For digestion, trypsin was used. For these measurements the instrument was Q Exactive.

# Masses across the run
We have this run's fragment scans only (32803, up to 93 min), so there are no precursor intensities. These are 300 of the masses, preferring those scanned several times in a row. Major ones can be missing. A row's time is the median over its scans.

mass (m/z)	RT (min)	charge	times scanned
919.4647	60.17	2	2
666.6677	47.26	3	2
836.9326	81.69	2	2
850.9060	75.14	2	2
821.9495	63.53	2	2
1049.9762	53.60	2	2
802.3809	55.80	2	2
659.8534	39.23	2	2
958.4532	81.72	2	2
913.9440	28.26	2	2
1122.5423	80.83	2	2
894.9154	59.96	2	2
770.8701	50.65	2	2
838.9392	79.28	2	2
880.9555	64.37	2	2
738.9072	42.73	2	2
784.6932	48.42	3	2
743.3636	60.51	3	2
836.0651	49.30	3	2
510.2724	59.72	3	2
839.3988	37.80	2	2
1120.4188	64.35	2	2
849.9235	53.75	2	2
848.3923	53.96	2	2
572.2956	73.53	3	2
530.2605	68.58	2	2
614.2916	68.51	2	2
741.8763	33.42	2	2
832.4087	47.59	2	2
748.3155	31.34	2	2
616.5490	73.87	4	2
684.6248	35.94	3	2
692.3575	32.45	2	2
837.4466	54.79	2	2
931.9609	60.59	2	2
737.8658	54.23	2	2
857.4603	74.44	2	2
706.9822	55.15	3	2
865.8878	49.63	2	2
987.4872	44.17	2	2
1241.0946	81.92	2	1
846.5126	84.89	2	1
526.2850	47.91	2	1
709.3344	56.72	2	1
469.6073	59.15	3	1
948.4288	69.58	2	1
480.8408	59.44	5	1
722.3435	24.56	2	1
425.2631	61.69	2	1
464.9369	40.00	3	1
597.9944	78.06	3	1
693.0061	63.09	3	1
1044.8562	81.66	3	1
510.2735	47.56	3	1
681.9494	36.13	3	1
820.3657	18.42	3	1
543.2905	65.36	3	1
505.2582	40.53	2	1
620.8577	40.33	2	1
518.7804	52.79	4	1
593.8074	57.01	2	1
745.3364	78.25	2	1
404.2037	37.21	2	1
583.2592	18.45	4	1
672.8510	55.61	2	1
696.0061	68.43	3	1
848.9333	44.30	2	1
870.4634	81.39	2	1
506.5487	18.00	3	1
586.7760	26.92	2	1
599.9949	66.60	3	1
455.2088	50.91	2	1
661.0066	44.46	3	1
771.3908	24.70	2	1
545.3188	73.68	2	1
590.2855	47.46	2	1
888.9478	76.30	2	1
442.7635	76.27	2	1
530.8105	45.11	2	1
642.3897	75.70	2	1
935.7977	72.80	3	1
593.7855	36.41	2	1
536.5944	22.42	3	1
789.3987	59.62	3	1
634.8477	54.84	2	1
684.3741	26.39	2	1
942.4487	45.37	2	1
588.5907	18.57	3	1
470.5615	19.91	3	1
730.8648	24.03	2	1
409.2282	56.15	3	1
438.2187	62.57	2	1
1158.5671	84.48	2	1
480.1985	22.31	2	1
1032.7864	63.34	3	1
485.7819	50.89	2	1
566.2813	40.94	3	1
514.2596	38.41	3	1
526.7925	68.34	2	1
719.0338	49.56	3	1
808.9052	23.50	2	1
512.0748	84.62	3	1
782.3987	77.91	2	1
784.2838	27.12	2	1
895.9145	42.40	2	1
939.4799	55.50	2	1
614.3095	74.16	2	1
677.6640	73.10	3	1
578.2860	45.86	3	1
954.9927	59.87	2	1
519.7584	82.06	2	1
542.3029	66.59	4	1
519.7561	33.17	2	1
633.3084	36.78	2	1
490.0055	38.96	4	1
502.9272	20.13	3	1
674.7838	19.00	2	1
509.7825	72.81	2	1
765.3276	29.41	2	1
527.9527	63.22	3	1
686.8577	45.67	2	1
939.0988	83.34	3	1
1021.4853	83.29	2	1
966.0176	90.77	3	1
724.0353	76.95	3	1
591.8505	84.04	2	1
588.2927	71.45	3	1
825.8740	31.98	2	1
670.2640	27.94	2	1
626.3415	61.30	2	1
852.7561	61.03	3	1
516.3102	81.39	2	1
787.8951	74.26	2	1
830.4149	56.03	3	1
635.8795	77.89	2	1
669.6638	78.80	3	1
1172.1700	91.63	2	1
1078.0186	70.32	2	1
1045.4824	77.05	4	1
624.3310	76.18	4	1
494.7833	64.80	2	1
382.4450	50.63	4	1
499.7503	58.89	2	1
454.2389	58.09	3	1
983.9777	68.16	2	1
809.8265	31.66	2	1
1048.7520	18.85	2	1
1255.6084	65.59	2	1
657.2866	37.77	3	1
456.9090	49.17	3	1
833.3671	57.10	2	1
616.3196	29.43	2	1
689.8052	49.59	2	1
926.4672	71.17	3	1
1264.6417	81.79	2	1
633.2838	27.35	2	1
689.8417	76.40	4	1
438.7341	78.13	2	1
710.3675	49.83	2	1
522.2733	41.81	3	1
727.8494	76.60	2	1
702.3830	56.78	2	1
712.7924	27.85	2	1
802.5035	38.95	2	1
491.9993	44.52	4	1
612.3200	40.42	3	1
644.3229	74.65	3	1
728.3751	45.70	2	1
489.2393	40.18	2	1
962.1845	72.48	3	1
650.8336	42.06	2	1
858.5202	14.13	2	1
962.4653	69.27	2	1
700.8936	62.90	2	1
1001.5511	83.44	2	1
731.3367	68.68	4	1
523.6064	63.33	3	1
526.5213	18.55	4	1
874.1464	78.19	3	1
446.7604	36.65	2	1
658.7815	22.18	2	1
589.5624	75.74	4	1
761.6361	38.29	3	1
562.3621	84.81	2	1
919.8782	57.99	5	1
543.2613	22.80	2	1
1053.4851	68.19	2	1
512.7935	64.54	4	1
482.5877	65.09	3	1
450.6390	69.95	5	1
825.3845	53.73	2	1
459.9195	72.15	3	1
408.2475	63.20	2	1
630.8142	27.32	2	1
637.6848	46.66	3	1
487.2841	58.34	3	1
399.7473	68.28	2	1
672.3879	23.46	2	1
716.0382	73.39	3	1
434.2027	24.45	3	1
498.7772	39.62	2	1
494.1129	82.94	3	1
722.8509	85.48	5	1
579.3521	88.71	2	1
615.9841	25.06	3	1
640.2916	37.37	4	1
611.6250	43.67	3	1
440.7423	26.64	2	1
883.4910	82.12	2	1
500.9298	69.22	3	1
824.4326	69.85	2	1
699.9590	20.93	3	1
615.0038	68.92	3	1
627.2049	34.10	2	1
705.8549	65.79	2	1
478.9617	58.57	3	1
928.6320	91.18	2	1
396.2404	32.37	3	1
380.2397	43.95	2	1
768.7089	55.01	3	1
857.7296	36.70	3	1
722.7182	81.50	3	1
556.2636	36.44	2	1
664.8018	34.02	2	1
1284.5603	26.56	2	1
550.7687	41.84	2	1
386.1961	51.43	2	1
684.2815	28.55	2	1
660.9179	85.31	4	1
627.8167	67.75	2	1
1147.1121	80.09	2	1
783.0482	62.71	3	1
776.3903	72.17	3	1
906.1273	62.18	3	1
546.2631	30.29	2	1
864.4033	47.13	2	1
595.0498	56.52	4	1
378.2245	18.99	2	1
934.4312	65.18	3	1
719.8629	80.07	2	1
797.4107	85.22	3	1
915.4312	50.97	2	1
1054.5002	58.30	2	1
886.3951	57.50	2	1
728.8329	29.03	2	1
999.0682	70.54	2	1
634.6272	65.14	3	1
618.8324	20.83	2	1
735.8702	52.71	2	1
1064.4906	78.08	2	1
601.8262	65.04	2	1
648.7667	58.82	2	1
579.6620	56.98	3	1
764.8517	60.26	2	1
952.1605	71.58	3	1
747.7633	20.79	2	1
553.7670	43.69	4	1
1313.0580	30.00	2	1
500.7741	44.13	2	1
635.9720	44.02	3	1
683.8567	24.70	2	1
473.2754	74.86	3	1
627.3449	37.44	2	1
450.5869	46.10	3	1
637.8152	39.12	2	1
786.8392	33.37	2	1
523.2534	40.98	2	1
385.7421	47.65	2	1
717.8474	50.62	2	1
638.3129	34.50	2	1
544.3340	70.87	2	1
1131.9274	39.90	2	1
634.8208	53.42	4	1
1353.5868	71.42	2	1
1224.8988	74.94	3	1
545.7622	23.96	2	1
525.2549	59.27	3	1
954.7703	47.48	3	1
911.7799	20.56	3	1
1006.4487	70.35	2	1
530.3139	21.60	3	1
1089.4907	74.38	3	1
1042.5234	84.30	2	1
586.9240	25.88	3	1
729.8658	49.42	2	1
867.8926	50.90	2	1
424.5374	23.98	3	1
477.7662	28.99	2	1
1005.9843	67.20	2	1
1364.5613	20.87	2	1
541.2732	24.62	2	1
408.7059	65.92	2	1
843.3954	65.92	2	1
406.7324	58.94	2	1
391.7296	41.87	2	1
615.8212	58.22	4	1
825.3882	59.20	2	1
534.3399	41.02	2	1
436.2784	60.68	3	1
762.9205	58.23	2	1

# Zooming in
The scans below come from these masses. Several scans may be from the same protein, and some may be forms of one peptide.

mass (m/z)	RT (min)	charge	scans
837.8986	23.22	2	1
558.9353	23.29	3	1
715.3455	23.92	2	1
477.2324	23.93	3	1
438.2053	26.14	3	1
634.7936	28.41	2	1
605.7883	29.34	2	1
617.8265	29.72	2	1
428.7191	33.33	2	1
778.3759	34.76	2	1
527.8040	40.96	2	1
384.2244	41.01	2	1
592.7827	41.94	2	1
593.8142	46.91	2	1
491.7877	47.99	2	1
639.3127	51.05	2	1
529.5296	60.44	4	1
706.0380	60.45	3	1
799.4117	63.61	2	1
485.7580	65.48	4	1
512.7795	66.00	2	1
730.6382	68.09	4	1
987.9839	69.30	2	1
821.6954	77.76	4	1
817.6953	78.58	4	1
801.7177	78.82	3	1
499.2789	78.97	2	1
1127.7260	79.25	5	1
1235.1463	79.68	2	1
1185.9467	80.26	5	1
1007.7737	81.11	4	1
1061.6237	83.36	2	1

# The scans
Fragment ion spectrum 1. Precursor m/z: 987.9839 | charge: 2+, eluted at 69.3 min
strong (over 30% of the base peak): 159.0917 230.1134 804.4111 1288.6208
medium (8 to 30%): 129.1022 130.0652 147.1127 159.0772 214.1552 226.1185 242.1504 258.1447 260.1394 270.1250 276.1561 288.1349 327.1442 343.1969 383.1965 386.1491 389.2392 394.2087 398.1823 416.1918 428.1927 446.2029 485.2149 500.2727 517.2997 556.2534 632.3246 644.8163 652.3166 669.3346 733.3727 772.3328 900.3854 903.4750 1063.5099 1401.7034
Proposed sequence: GTWTQLPQC[Carbamidomethyl]VATDQLEK, probability 99%
Peak labels:
147.1127 y1
276.1561 y2
389.2392 y3
517.2997 y4
632.3246 y5
733.3727 y6
804.4111 y7
903.4750 y8
1063.5099 y9
1288.6208 y11
644.8163 y11²⁺
1401.7034 y12
159.0772 b2
446.2029 b4
129.1022 y1-H2O
258.1447 y2-H2O
500.2727 y4-NH3
327.1442 b3-H2O
428.1927 b4-H2O
556.2534 b5-H2O
669.3346 b6-H2O
214.1552 QL-CO internal
226.1185 PQ internal
230.1134 TQ internal
242.1504 QL internal
260.1394 TW-CO internal
270.1250 TW-H2O internal
288.1349 TW internal
343.1969 TQL internal
386.1491 PQC[Carbamidomethyl] internal
398.1823 WTQ-H2O internal
416.1918 WTQ internal
485.2149 PQC[Carbamidomethyl]V internal
159.0917 imm W

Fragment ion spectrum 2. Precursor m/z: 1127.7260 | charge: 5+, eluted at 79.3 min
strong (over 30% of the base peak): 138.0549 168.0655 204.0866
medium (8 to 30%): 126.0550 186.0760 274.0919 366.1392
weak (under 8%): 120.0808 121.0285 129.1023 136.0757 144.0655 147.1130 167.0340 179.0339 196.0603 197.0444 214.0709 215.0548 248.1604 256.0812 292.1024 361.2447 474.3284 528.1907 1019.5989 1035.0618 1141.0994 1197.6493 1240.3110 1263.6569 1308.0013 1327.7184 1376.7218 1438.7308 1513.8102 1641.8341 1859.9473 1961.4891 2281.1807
Proposed sequence: MDYKGN[Glycan:HexNAc4Hex5NeuAc1]ATALFLLPDEGKLQHLEDTLTTELITK as its M+2 isotope, probability 90%
Peak labels:
147.1130 y1
248.1604 y2
361.2447 y3
474.3284 y4
1019.5989 y9
1263.6569 y11
1513.8102 y13
1035.0618 y18²⁺
2281.1807 y20
1141.0994 y20²⁺
1197.6493 y21²⁺
1327.7184 y23²⁺
1438.7308 b13
129.1023 y1-H2O
138.0549 HexNAc fragment oxonium
144.0655 HexNAc fragment oxonium
168.0655 HexNAc-2H2O oxonium
186.0760 HexNAc-H2O oxonium
204.0866 HexNAc oxonium
274.0919 NeuAc-H2O oxonium
292.1024 NeuAc oxonium
366.1392 HexHexNAc oxonium
528.1907 Hex2HexNAc oxonium
1240.3110 Y0³⁺
1308.0013 Y1³⁺
1961.4891 Y1²⁺
120.0808 imm F
136.0757 imm Y

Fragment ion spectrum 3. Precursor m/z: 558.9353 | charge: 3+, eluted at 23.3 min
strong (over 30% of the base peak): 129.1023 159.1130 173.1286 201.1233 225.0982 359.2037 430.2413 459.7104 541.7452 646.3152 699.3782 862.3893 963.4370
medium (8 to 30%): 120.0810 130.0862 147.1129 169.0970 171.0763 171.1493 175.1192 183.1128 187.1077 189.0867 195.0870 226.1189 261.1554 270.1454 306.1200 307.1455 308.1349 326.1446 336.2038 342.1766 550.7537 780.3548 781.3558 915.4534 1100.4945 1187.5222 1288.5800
Proposed sequence: VSTVTSHTSESEAPSR, probability 99%
Peak labels:
175.1192 y1
359.2037 y3
430.2413 y4
646.3152 y6
862.3893 y8
963.4370 y9
1100.4945 y10
550.7537 y10²⁺
1187.5222 y11
1288.5800 y12
187.1077 b2
342.1766 y3-NH3
541.7452 y10-H2O²⁺
169.0970 b2-H2O
270.1454 b3-H2O
159.1130 a2
171.0763 ST-H2O internal
173.1286 TV-CO internal
183.1128 TV-H2O internal
189.0867 ST internal
201.1233 TV internal
225.0982 SH internal
308.1349 TSH-H2O internal
326.1446 TSH internal

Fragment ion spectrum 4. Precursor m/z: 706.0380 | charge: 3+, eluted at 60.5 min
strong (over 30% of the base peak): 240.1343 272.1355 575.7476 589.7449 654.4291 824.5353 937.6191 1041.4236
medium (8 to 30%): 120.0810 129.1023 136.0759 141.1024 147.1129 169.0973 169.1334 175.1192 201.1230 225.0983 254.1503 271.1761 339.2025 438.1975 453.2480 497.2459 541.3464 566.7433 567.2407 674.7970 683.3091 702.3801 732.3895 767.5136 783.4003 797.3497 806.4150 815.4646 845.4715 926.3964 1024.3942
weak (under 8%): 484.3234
Proposed sequence: RDPQGENEDHLGILGPVIR as its M+1 isotope, probability 99%
Peak labels:
175.1192 y1
484.3234 y4
541.3464 y5
271.1761 y5²⁺
654.4291 y6
767.5136 y7
824.5353 y8
937.6191 y9
272.1355 b2
497.2459 b4
683.3091 b6
797.3497 b7
926.3964 b8
1041.4236 b9
589.7449 b10²⁺
674.7970 b12²⁺
1024.3942 b9-NH3
254.1503 GPV internal

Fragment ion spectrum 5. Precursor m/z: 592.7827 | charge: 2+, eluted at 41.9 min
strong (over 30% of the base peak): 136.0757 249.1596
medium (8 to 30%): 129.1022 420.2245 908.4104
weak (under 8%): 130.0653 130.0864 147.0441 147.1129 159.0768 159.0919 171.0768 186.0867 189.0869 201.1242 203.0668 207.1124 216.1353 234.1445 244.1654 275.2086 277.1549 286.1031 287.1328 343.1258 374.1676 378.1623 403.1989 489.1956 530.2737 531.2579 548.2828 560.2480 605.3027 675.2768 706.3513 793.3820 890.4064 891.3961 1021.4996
Proposed sequence: YLDSTGQWSK, probability 99%
Peak labels:
147.1129 y1
234.1445 y2
420.2245 y3
548.2828 y4
605.3027 y5
706.3513 y6
793.3820 y7
908.4104 y8
1021.4996 y9
277.1549 b2
129.1022 y1-H2O
130.0864 y1-NH3
216.1353 y2-H2O
403.1989 y3-NH3
530.2737 y4-H2O
531.2579 y4-NH3
890.4064 y8-H2O
374.1676 b3-H2O
249.1596 a2
159.0768 TG internal
171.0768 ST-H2O internal
186.0867 GQ internal
189.0869 ST internal
203.0668 DS internal
287.1328 TGQ internal
136.0757 imm Y
159.0919 imm W

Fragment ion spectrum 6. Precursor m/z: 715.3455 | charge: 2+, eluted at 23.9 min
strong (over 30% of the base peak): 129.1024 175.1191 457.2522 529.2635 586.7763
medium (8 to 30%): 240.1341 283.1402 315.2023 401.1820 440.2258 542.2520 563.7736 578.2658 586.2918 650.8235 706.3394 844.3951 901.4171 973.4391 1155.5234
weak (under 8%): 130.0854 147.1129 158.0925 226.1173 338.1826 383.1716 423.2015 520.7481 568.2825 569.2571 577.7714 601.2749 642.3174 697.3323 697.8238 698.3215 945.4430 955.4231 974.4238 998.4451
Proposed sequence: EKN[Deamidated]RWEEPGQR, probability 99%
Peak labels:
175.1191 y1
457.2522 y4
586.2918 y5
901.4171 y7
586.7763 y9²⁺
650.8235 y10²⁺
844.3951 b6
973.4391 b7
158.0925 y1-NH3
440.2258 y4-NH3
568.2825 y5-H2O
520.7481 y8-NH3²⁺
1155.5234 y9-NH3
577.7714 y9-H2O²⁺
578.2658 y9-NH3²⁺
240.1341 b2-H2O
698.3215 b5-NH3
955.4231 b7-H2O
945.4430 a7
706.3394 prec-H2O²⁺
283.1402 PGQ internal
601.2749 RWEE internal

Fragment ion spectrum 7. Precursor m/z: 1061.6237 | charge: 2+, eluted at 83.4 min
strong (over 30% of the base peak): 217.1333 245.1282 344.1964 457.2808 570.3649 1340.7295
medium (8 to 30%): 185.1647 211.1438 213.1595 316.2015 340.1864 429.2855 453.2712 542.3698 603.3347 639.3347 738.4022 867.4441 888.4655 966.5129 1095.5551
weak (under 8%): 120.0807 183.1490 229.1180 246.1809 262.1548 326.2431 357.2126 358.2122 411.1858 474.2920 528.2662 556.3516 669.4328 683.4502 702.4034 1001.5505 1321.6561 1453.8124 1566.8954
Proposed sequence: IVPFVLLPLELGEVEVEVK, probability 99%
Peak labels:
246.1809 y2
474.2920 y4
603.3347 y5
702.4034 y6
888.4655 y8
1001.5505 y9
1340.7295 y12
1453.8124 y13
1566.8954 y14
213.1595 b2
457.2808 b4
556.3516 b5
669.4328 b6
357.2126 y3-H2O
185.1647 a2
429.2855 a4
326.2431 VLL internal
340.1864 PLE internal
344.1964 VPF internal
453.2712 LPLE internal
570.3649 PFVLL internal
639.3347 PLELGE internal
120.0807 imm F

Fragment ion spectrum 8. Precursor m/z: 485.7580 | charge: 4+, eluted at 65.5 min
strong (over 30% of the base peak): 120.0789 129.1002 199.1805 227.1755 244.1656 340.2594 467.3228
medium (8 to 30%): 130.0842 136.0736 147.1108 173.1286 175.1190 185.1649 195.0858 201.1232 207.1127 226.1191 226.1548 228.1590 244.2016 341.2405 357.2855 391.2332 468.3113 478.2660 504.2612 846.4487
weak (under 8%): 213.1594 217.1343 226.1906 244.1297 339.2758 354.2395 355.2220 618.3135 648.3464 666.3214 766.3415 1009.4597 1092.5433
Proposed sequence: IIDKDGIHDLDNISFPK, probability 90%
Peak labels:
147.1108 y1
244.1656 y2
391.2332 y3
478.2660 y4
227.1755 b2
504.2612 b9²⁺
618.3135 b11²⁺
130.0842 y1-NH3
226.1548 y2-H2O
199.1805 a2
120.0789 imm F

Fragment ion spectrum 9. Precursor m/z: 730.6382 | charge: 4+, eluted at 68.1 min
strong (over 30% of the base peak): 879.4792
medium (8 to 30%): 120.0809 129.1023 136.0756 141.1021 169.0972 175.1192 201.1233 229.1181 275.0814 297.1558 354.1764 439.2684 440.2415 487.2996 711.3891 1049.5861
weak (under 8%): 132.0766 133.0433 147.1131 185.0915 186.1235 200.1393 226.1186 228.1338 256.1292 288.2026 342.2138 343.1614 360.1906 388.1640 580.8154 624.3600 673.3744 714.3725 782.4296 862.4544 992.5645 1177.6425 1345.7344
Proposed sequence: VENC[Carbamidomethyl]LVNKVNLGFSPAQGLPASHAQLR, probability 99%
Peak labels:
175.1192 y1
288.2026 y2
487.2996 y4
624.3600 y5
711.3891 y6
782.4296 y7
879.4792 y8
440.2415 y8²⁺
992.5645 y9
1049.5861 y10
1177.6425 y11
1345.7344 y13
673.3744 y13²⁺
229.1181 b2
343.1614 b3
862.4544 y8-NH3
580.8154 y11-NH3²⁺
201.1233 a2
141.1021 PA-CO internal
169.0972 PA internal
185.0915 SP internal
200.1393 NL-CO internal
228.1338 NL internal
256.1292 SPA internal
275.0814 NC[Carbamidomethyl] internal
297.1558 PAQ internal
342.2138 VNK internal
354.1764 PAQG internal
388.1640 NC[Carbamidomethyl]L internal
120.0809 imm F
133.0433 imm C(cam)

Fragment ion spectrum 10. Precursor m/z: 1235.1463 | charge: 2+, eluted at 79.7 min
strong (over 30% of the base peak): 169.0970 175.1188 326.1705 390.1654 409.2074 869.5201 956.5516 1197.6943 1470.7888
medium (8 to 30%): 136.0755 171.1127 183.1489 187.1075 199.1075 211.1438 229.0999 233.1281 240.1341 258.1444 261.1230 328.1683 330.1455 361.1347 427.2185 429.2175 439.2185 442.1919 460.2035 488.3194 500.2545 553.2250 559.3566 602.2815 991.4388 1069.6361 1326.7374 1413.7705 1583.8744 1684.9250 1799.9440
Proposed sequence: VSASDPLDTLGSEGALSPGGVASLLR, probability 99%
Peak labels:
175.1188 y1
488.3194 y4
559.3566 y5
869.5201 y9
956.5516 y10
1069.6361 y11
1197.6943 y13
1326.7374 y14
1413.7705 y15
1470.7888 y16
1583.8744 y17
1684.9250 y18
1799.9440 y19
187.1075 b2
258.1444 b3
460.2035 b5
169.0970 b2-H2O
240.1341 b3-H2O
442.1919 b5-H2O
171.1127 LG internal
183.1489 PL-CO internal
211.1438 PL internal
326.1705 DPL internal
361.1347 SASD internal
427.2185 PLDT internal

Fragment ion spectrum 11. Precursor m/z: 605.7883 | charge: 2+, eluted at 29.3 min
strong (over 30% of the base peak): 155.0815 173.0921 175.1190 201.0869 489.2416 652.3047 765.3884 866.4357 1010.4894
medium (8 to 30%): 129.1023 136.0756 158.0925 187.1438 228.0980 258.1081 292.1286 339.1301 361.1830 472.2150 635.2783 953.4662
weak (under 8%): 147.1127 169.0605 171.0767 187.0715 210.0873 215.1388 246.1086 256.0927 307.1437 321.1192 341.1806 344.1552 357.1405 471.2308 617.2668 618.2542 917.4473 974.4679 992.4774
Proposed sequence: AEGSTLYQGER, probability 99%
Peak labels:
175.1190 y1
361.1830 y3
489.2416 y4
652.3047 y5
765.3884 y6
866.4357 y7
953.4662 y8
1010.4894 y9
201.0869 b2
258.1081 b3
158.0925 y1-NH3
344.1552 y3-NH3
471.2308 y4-H2O
472.2150 y4-NH3
635.2783 y5-NH3
992.4774 y9-H2O
173.0921 a2
169.0605 EG-H2O internal
187.0715 EG internal
187.1438 TL-CO internal
215.1388 TL internal
228.0980 GST-H2O internal
246.1086 GST internal
292.1286 YQ internal
136.0756 imm Y

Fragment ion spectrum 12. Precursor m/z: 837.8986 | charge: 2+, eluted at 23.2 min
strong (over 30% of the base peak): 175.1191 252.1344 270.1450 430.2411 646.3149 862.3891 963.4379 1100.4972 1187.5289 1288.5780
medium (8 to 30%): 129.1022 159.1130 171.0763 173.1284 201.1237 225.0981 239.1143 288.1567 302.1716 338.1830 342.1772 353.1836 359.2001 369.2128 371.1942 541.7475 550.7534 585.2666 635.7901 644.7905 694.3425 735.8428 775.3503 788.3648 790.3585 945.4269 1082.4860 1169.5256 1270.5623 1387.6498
The same neutral mass as scan 3, at another charge and at about the same time. Shared peaks include scan 3's y4, y6, y8, y9, y10, y10²⁺, y11 and y12.
Proposed sequence: VSTVTSHTSESEAPSR, probability 99%
Peak labels:
175.1191 y1
359.2001 y3
430.2411 y4
646.3149 y6
862.3891 y8
963.4379 y9
1100.4972 y10
550.7534 y10²⁺
1187.5289 y11
1288.5780 y12
644.7905 y12²⁺
1387.6498 y13
788.3648 y15²⁺
288.1567 b3
342.1772 y3-NH3
945.4269 y9-H2O
1082.4860 y10-H2O
541.7475 y10-H2O²⁺
1169.5256 y11-H2O
585.2666 y11-H2O²⁺
1270.5623 y12-H2O
635.7901 y12-H2O²⁺
735.8428 y14-H2O²⁺
270.1450 b3-H2O
369.2128 b4-H2O
159.1130 a2
173.1284 TV-CO internal
201.1237 TV internal
225.0981 SH internal
239.1143 HT internal
302.1716 TVT internal

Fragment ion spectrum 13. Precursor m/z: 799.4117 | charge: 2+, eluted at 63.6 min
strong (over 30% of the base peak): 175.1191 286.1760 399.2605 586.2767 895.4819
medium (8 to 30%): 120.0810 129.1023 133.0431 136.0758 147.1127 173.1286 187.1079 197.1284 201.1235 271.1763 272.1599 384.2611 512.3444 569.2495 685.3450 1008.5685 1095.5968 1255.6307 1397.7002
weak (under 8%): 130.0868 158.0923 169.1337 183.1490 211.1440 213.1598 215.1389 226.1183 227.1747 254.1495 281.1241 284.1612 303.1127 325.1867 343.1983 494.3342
Proposed sequence: TVAAC[Carbamidomethyl]SLPIVPGPC[Carbamidomethyl]R, probability 99%
Peak labels:
175.1191 y1
586.2767 y5
685.3450 y6
895.4819 y8
1008.5685 y9
1095.5968 y10
1255.6307 y11
1397.7002 y13
201.1235 b2
272.1599 b3
343.1983 b4
158.0923 y1-NH3
569.2495 y5-NH3
254.1495 b3-H2O
325.1867 b4-H2O
173.1286 a2
169.1337 VP-CO internal
183.1490 LP-CO internal
197.1284 VP internal
211.1440 LP internal
213.1598 IV internal
303.1127 AAC[Carbamidomethyl] internal
133.0431 imm C(cam)

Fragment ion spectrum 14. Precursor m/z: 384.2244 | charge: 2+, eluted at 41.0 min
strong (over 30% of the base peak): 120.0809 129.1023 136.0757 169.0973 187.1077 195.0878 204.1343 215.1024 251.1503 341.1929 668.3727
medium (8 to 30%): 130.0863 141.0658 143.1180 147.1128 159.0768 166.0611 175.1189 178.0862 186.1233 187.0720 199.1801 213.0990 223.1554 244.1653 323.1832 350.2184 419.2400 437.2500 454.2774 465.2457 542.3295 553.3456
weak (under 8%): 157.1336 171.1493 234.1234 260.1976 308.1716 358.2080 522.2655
Proposed sequence: QPAAPGVK, probability 65%; or something else, probability 35%
Peak labels:
147.1128 y1
542.3295 y6
465.2457 b5
522.2655 b6
129.1023 y1-H2O
130.0863 y1-NH3
437.2500 a5

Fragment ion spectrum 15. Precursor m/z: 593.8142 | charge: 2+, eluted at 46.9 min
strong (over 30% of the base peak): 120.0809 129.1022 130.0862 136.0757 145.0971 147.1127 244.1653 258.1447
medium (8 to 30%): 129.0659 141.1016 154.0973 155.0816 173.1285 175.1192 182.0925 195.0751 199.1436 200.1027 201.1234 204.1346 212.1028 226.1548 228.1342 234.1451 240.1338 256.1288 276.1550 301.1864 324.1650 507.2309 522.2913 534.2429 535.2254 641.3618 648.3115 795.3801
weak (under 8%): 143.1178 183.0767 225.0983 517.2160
Proposed sequence: QAQSHIFVEK, probability 90%
Peak labels:
147.1127 y1
276.1550 y2
522.2913 y4
200.1027 b2
129.1022 y1-H2O
130.0862 y1-NH3
258.1447 y2-H2O
182.0925 b2-H2O
183.0767 b2-NH3
534.2429 b5-H2O
535.2254 b5-NH3
648.3115 b6-NH3
324.1650 b6-H2O²⁺
795.3801 b7-NH3
120.0809 imm F

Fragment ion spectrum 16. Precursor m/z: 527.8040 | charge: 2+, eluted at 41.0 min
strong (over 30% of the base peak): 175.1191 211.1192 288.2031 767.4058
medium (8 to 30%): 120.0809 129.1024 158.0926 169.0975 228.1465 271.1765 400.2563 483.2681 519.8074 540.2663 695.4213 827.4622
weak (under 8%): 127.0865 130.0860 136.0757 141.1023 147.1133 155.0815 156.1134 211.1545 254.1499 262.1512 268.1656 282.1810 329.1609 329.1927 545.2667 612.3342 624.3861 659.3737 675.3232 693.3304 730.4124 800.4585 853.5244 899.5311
Proposed sequence: APRALEEIR, probability 85%; or something else, probability 15%
Peak labels:
175.1191 y1
288.2031 y2
659.3737 y5
730.4124 y6
169.0975 b2
767.4058 b7
158.0926 y1-NH3
271.1765 y2-NH3
141.1023 a2
228.1465 RA internal

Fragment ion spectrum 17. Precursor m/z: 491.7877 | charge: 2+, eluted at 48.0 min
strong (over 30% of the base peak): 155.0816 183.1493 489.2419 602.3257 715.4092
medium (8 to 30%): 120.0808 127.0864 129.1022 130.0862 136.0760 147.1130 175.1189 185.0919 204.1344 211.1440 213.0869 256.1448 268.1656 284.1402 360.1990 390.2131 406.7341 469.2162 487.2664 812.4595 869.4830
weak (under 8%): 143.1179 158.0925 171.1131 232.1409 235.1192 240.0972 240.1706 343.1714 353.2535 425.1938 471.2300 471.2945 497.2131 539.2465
Proposed sequence: LGPLLEQGR, probability 99%
Peak labels:
175.1189 y1
232.1409 y2
360.1990 y3
489.2419 y4
602.3257 y5
715.4092 y6
812.4595 y7
406.7341 y7²⁺
869.4830 y8
171.1131 b2
268.1656 b3
158.0925 y1-NH3
343.1714 y3-NH3
471.2300 y4-H2O
143.1179 a2
240.1706 a3
127.0864 GP-CO internal
155.0816 GP internal
183.1493 PL-CO internal
211.1440 PL internal

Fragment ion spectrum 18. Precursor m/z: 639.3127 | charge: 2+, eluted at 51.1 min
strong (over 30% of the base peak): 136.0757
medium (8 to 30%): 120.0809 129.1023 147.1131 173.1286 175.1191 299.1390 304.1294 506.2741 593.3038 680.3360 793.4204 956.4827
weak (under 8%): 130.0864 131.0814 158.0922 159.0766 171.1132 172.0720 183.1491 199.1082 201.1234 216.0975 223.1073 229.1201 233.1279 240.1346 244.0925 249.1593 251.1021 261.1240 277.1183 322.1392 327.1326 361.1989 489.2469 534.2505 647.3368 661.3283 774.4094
Proposed sequence: ASYYLSSPYAR, probability 99%
Peak labels:
175.1191 y1
506.2741 y4
593.3038 y5
680.3360 y6
793.4204 y7
956.4827 y8
159.0766 b2
322.1392 b3
158.0922 y1-NH3
489.2469 y4-NH3
304.1294 b3-H2O
131.0814 a2
173.1286 LS-CO internal
201.1234 LS internal
223.1073 SY-CO internal
233.1279 PY-CO internal
251.1021 SY internal
261.1240 PY internal
299.1390 YY-CO internal
327.1326 YY internal
136.0757 imm Y

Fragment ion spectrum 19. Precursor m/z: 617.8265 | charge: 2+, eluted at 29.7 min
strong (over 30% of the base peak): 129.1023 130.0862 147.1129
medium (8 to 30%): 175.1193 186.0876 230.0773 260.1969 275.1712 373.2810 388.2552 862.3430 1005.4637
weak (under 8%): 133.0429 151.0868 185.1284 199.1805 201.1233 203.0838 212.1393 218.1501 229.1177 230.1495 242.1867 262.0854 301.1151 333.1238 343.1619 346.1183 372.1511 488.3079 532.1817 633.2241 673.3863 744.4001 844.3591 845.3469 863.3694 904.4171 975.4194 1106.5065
Proposed sequence: KTTC[Carbamidomethyl]ANADLLK, probability 99%
Peak labels:
147.1129 y1
260.1969 y2
373.2810 y3
488.3079 y4
673.3863 y6
230.1495 b2
129.1023 y1-H2O
130.0862 y1-NH3
242.1867 y2-H2O
212.1393 b2-H2O
844.3591 b8-H2O
845.3469 b8-NH3
301.1151 NAD internal
333.1238 TC[Carbamidomethyl]A internal
346.1183 C[Carbamidomethyl]AN internal
372.1511 ANAD internal
133.0429 imm C(cam)

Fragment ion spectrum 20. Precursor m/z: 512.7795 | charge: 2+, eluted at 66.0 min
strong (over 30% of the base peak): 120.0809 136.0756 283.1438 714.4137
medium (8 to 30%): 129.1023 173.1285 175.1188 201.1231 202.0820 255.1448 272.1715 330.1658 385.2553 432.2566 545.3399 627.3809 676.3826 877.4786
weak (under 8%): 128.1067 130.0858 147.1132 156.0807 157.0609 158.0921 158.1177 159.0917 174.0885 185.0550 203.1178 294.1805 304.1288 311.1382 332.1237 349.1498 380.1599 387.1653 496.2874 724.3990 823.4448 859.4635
Proposed sequence: FYSLEIPR, probability 90%
Peak labels:
175.1188 y1
272.1715 y2
385.2553 y3
627.3809 y5
714.4137 y6
877.4786 y7
311.1382 b2
158.0921 y1-NH3
255.1448 y2-NH3
496.2874 y4-H2O
859.4635 y7-H2O
380.1599 b3-H2O
283.1438 a2
173.1285 SL-CO internal
201.1231 SL internal
330.1658 SLE internal
120.0809 imm F
136.0756 imm Y
Another precursor seems to contribute: SNFMLSLGR [z=2] - b2 202.0820, b3 349.1498, y4 432.2566, y5 545.3399, y6 676.3826, y7 823.4448

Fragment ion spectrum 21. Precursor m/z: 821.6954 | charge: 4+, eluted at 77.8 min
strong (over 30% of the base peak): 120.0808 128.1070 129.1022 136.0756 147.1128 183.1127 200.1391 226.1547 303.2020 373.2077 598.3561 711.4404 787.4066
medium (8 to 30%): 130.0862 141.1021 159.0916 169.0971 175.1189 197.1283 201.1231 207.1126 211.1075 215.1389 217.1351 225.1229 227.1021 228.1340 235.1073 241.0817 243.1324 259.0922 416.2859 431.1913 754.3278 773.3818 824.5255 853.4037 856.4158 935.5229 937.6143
Proposed sequence: QVEEGTQVLELPFKGDDITM[Oxidation]VLILPKPEK as its M+1 isotope, probability 90%
Peak labels:
147.1128 y1
373.2077 y3
598.3561 y5
711.4404 y6
824.5255 y7
937.6143 y8
228.1340 b2
129.1022 y1-H2O
130.0862 y1-NH3
211.1075 b2-NH3
853.4037 b8-H2O
200.1391 a2
120.0808 imm F

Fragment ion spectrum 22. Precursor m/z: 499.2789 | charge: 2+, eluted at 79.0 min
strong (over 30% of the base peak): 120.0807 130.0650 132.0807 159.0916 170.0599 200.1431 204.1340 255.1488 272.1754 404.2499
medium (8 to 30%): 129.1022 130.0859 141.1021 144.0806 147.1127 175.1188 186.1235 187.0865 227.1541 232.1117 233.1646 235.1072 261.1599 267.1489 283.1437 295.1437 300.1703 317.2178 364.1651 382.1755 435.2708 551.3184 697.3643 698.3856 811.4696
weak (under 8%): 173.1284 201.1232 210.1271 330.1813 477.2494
Proposed sequence: WLFFSLGK, probability 99%
Peak labels:
147.1127 y1
204.1340 y2
317.2178 y3
404.2499 y4
551.3184 y5
698.3856 y6
811.4696 y7
300.1703 b2
129.1022 y1-H2O
130.0859 y1-NH3
186.1235 y2-H2O
272.1754 a2
173.1284 SL-CO internal
201.1232 SL internal
233.1646 LF-CO internal
235.1072 FS internal
261.1599 LF internal
267.1489 FF-CO internal
295.1437 FF internal
364.1651 FFS-H2O internal
382.1755 FFS internal
120.0807 imm F
159.0916 imm W

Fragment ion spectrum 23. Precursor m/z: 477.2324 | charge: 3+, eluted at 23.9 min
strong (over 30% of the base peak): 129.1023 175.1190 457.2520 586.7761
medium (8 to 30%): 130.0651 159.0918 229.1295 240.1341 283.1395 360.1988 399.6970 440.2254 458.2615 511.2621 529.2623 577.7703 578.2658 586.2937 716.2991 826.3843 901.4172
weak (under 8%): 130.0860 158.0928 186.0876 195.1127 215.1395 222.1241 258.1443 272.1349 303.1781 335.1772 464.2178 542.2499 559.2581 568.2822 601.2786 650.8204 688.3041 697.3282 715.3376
The same neutral mass as scan 6, at another charge and at about the same time. Shared peaks include that scan's y1, y4, y5, y7, y9²⁺ and y10²⁺.
Proposed sequence: EKN[Deamidated]RWEEPGQR, probability 99%
Peak labels:
175.1190 y1
303.1781 y2
360.1988 y3
457.2520 y4
229.1295 y4²⁺
586.2937 y5
715.3376 y6
901.4172 y7
586.7761 y9²⁺
650.8204 y10²⁺
258.1443 b2
158.0928 y1-NH3
440.2254 y4-NH3
568.2822 y5-H2O
577.7703 y9-H2O²⁺
578.2658 y9-NH3²⁺
240.1341 b2-H2O
511.2621 b4-H2O
826.3843 b6-H2O
186.0876 GQ internal
272.1349 N[Deamidated]R internal
283.1395 PGQ internal
159.0918 imm W

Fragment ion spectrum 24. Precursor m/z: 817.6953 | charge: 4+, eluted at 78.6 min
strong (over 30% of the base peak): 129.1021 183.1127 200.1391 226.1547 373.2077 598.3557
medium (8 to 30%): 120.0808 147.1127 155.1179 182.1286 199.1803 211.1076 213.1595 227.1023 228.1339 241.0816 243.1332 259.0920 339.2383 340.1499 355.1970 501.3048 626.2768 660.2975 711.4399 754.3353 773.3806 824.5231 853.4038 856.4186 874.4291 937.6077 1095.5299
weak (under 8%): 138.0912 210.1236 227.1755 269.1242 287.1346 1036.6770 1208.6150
Proposed sequence: QVEEGTQVLELPFKGDDITMVLILPKPEK as its M+1 isotope, probability 90%
Peak labels:
147.1127 y1
373.2077 y3
501.3048 y4
598.3557 y5
711.4399 y6
824.5231 y7
937.6077 y8
1036.6770 y9
228.1339 b2
129.1021 y1-H2O
355.1970 y3-H2O
210.1236 b2-H2O
211.1076 b2-NH3
340.1499 b3-NH3
626.2768 b6-H2O
754.3353 b7-H2O
853.4038 b8-H2O
1095.5299 b10-H2O
1208.6150 b11-H2O
200.1391 a2
199.1803 LI-CO internal
213.1595 VL internal
226.1547 PK internal
227.1023 PE internal
227.1755 LI internal
241.0816 EE-H2O internal
243.1332 LE internal
259.0920 EE internal
269.1242 GTQ-H2O internal
287.1346 GTQ internal
339.2383 LPK internal
660.2975 PFKGDD internal
120.0808 imm F

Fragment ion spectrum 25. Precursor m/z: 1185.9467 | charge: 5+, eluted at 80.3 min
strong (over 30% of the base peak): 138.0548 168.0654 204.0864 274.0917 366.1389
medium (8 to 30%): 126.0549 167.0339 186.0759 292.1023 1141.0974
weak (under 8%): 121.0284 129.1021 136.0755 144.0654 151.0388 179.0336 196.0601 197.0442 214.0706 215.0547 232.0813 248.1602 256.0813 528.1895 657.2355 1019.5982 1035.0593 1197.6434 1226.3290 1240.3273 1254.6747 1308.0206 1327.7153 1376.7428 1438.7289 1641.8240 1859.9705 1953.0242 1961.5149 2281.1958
Proposed sequence: MDYKGN[Glycan:HexNAc4Hex5NeuAc2]ATALFLLPDEGKLQHLEDTLTTELITK as its M+2 isotope, probability 90%
Peak labels:
248.1602 y2
1019.5982 y9
1376.7428 y12
1035.0593 y18²⁺
2281.1958 y20
1141.0974 y20²⁺
1197.6434 y21²⁺
1327.7153 y23²⁺
1438.7289 b13
129.1021 y1-H2O
138.0548 HexNAc fragment oxonium
144.0654 HexNAc fragment oxonium
168.0654 HexNAc-2H2O oxonium
186.0759 HexNAc-H2O oxonium
204.0864 HexNAc oxonium
274.0917 NeuAc-H2O oxonium
292.1023 NeuAc oxonium
366.1389 HexHexNAc oxonium
528.1895 Hex2HexNAc oxonium
657.2355 HexHexNAcNeuAc oxonium
1859.9705 Y0²⁺
1961.5149 Y1²⁺
136.0755 imm Y

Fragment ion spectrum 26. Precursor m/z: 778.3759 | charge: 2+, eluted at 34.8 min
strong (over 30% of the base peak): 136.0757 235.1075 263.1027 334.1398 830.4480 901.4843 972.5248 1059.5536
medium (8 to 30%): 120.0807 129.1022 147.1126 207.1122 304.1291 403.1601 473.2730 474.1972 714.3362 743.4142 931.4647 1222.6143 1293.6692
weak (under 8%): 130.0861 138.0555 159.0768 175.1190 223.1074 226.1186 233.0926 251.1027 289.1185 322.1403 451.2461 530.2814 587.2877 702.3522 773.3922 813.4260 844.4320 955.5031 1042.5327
Proposed sequence: DFAYSAASGGRPGATK, probability 99%
Peak labels:
147.1126 y1
473.2730 y5
743.4142 y8
830.4480 y9
901.4843 y10
451.2461 y10²⁺
972.5248 y11
1059.5536 y12
530.2814 y12²⁺
1222.6143 y13
263.1027 b2
334.1398 b3
129.1022 y1-H2O
130.0861 y1-NH3
813.4260 y9-NH3
955.5031 y11-NH3
1042.5327 y12-NH3
235.1075 a2
159.0768 SA internal
223.1074 YS-CO internal
226.1186 PGA internal
233.0926 YS-H2O internal
251.1027 YS internal
304.1291 AYS-H2O internal
322.1403 AYS internal
120.0807 imm F
136.0757 imm Y

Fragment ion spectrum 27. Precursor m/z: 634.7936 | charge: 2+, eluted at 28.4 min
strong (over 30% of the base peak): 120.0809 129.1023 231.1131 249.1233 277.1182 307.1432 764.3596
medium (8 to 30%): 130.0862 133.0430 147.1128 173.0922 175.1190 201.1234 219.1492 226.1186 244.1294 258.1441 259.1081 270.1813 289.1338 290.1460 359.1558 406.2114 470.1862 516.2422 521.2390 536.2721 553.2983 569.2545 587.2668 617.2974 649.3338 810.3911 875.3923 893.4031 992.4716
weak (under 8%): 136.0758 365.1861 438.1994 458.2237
Proposed sequence: EFVEDKDVC[Carbamidomethyl]K, probability 99%
Peak labels:
147.1128 y1
307.1432 y2
406.2114 y3
521.2390 y4
649.3338 y5
764.3596 y6
893.4031 y7
992.4716 y8
277.1182 b2
129.1023 y1-H2O
130.0862 y1-NH3
289.1338 y2-H2O
875.3923 y7-H2O
438.1994 y7-H2O²⁺
259.1081 b2-H2O
249.1233 a2
244.1294 DK internal
359.1558 DKD internal
458.2237 DKDV internal
120.0809 imm F
133.0430 imm C(cam)

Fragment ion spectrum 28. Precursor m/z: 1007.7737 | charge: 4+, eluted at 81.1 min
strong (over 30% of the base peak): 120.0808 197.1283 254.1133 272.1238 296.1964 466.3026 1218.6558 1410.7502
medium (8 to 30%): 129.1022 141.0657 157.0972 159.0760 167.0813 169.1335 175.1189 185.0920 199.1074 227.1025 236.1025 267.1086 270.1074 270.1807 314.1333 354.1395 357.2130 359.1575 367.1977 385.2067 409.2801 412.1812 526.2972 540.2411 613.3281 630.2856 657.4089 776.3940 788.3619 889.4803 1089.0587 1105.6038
Proposed sequence: GTEAAGATFVGIMPSSLPESVIFDRPFLFVIYSHELK as its M+2 isotope, probability 90%
Peak labels:
526.2972 y4
613.3281 y5
776.3940 y6
889.4803 y7
1105.6038 y18²⁺
1218.6558 y20²⁺
1410.7502 y24²⁺
159.0760 b2
359.1575 b4
129.1022 y1-H2O
141.0657 b2-H2O
270.1074 b3-H2O
412.1812 b5-H2O
540.2411 b7-H2O
788.3619 b9-H2O
254.1133 EAA-H2O internal
270.1807 VGI internal
272.1238 EAA internal
314.1333 PES internal
354.1395 SHE internal
385.2067 PSSL internal
120.0808 imm F

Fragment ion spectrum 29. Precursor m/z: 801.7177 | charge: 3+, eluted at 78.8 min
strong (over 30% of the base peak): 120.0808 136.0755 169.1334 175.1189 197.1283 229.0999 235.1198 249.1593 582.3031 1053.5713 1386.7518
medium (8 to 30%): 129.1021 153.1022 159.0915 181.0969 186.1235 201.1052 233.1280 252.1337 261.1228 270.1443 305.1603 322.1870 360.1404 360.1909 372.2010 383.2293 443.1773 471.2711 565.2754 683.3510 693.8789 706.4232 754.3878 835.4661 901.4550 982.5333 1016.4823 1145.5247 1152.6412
Proposed sequence: GKWVPVPMMTMEDFATPYFR, probability 99%
Peak labels:
175.1189 y1
322.1870 y2
582.3031 y4
683.3510 y5
754.3878 y6
901.4550 y7
1016.4823 y8
1145.5247 y9
186.1235 b2
372.2010 b3
471.2711 b4
305.1603 y2-NH3
565.2754 y4-NH3
252.1337 ATP-H2O internal
270.1443 ATP internal
360.1404 PMM internal
120.0808 imm F
136.0755 imm Y
159.0915 imm W
Another precursor seems to contribute: LYPVYPTALPHVAFEGFLITR [z=3] - y6 706.4232, y7 835.4661, y8 982.5333, y9 1053.5713, y10 1152.6412, y12 1386.7518

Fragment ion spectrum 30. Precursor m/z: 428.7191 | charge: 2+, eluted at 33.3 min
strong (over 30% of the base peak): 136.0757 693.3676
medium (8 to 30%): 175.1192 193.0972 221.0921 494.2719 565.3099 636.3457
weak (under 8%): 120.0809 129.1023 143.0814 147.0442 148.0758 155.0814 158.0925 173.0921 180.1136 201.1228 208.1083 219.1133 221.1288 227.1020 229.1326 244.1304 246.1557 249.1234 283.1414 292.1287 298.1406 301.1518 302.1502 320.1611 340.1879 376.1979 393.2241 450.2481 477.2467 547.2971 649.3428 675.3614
Proposed sequence: YGAATFAR, probability 99%
Peak labels:
175.1192 y1
246.1557 y2
393.2241 y3
494.2719 y4
565.3099 y5
636.3457 y6
693.3676 y7
221.0921 b2
292.1287 b3
158.0925 y1-NH3
229.1326 y2-NH3
376.1979 y3-NH3
477.2467 y4-NH3
547.2971 y5-H2O
675.3614 y7-H2O
193.0972 a2
143.0814 AA internal
155.0814 AT-H2O internal
173.0921 AT internal
219.1133 FA internal
221.1288 TF-CO internal
244.1304 AAT internal
249.1234 TF internal
301.1518 GAAT internal
302.1502 ATF-H2O internal
320.1611 ATF internal
120.0809 imm F
136.0757 imm Y

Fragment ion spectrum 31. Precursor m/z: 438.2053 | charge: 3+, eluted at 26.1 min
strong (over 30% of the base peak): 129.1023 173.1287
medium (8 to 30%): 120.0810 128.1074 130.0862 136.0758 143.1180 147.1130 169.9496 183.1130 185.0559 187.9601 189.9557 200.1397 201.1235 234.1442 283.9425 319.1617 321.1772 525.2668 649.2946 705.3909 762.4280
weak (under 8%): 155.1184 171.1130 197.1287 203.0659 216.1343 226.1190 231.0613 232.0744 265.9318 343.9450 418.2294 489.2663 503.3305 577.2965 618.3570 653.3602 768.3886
Proposed sequence: SLDDNDKGFSSK, probability 99%
Peak labels:
147.1130 y1
234.1442 y2
321.1772 y3
525.2668 y5
653.3602 y6
768.3886 y7
201.1235 b2
129.1023 y1-H2O
130.0862 y1-NH3
216.1343 y2-H2O
183.1130 b2-H2O
173.1287 a2
203.0659 DD-CO internal
231.0613 DD internal
120.0810 imm F

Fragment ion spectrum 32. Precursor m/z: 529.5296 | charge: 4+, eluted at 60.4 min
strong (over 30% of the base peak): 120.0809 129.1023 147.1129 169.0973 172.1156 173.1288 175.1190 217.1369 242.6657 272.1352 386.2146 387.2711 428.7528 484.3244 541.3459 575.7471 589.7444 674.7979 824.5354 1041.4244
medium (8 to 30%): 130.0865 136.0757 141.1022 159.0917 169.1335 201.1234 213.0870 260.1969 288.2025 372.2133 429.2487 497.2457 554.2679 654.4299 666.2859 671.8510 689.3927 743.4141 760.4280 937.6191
Proposed sequence: RDPQGENEDHLGILGPVIR, probability 99%
Peak labels:
175.1190 y1
288.2025 y2
387.2711 y3
484.3244 y4
242.6657 y4²⁺
541.3459 y5
654.4299 y6
824.5354 y8
937.6191 y9
272.1352 b2
497.2457 b4
554.2679 b5
1041.4244 b9
589.7444 b10²⁺
674.7979 b12²⁺
666.2859 b6-NH3
213.0870 DP internal

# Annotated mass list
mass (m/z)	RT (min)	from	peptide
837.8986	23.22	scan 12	VSTVTSHTSESEAPSR
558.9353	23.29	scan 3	VSTVTSHTSESEAPSR
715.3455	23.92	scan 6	EKN[Deamidated]RWEEPGQR
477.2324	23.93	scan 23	EKN[Deamidated]RWEEPGQR
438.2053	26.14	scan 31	SLDDNDKGFSSK
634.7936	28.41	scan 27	EFVEDKDVC[Carbamidomethyl]K
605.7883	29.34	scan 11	AEGSTLYQGER
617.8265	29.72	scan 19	KTTC[Carbamidomethyl]ANADLLK
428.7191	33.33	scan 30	YGAATFAR
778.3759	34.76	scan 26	DFAYSAASGGRPGATK
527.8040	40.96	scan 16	APRALEEIR
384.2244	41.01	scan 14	QPAAPGVK (uncertain)
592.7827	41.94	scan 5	YLDSTGQWSK
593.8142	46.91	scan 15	QAQSHIFVEK
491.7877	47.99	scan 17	LGPLLEQGR
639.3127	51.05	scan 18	ASYYLSSPYAR
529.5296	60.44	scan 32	RDPQGENEDHLGILGPVIR
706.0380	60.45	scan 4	RDPQGENEDHLGILGPVIR as its M+1 isotope
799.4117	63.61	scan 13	TVAAC[Carbamidomethyl]SLPIVPGPC[Carbamidomethyl]R
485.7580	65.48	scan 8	IIDKDGIHDLDNISFPK
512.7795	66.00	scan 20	FYSLEIPR
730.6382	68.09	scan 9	VENC[Carbamidomethyl]LVNKVNLGFSPAQGLPASHAQLR
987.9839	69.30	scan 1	GTWTQLPQC[Carbamidomethyl]VATDQLEK
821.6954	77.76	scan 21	QVEEGTQVLELPFKGDDITM[Oxidation]VLILPKPEK as its M+1 isotope
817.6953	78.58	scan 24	QVEEGTQVLELPFKGDDITMVLILPKPEK as its M+1 isotope
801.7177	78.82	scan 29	GKWVPVPMMTMEDFATPYFR
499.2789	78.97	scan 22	WLFFSLGK
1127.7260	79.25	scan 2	MDYKGN[Glycan:HexNAc4Hex5NeuAc1]ATALFLLPDEGKLQHLEDTLTTELITK as its M+2 isotope
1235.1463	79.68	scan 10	VSASDPLDTLGSEGALSPGGVASLLR
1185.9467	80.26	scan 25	MDYKGN[Glycan:HexNAc4Hex5NeuAc2]ATALFLLPDEGKLQHLEDTLTTELITK as its M+2 isotope
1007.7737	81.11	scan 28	GTEAAGATFVGIMPSSLPESVIFDRPFLFVIYSHELK as its M+2 isotope
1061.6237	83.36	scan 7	IVPFVLLPLELGEVEVEVK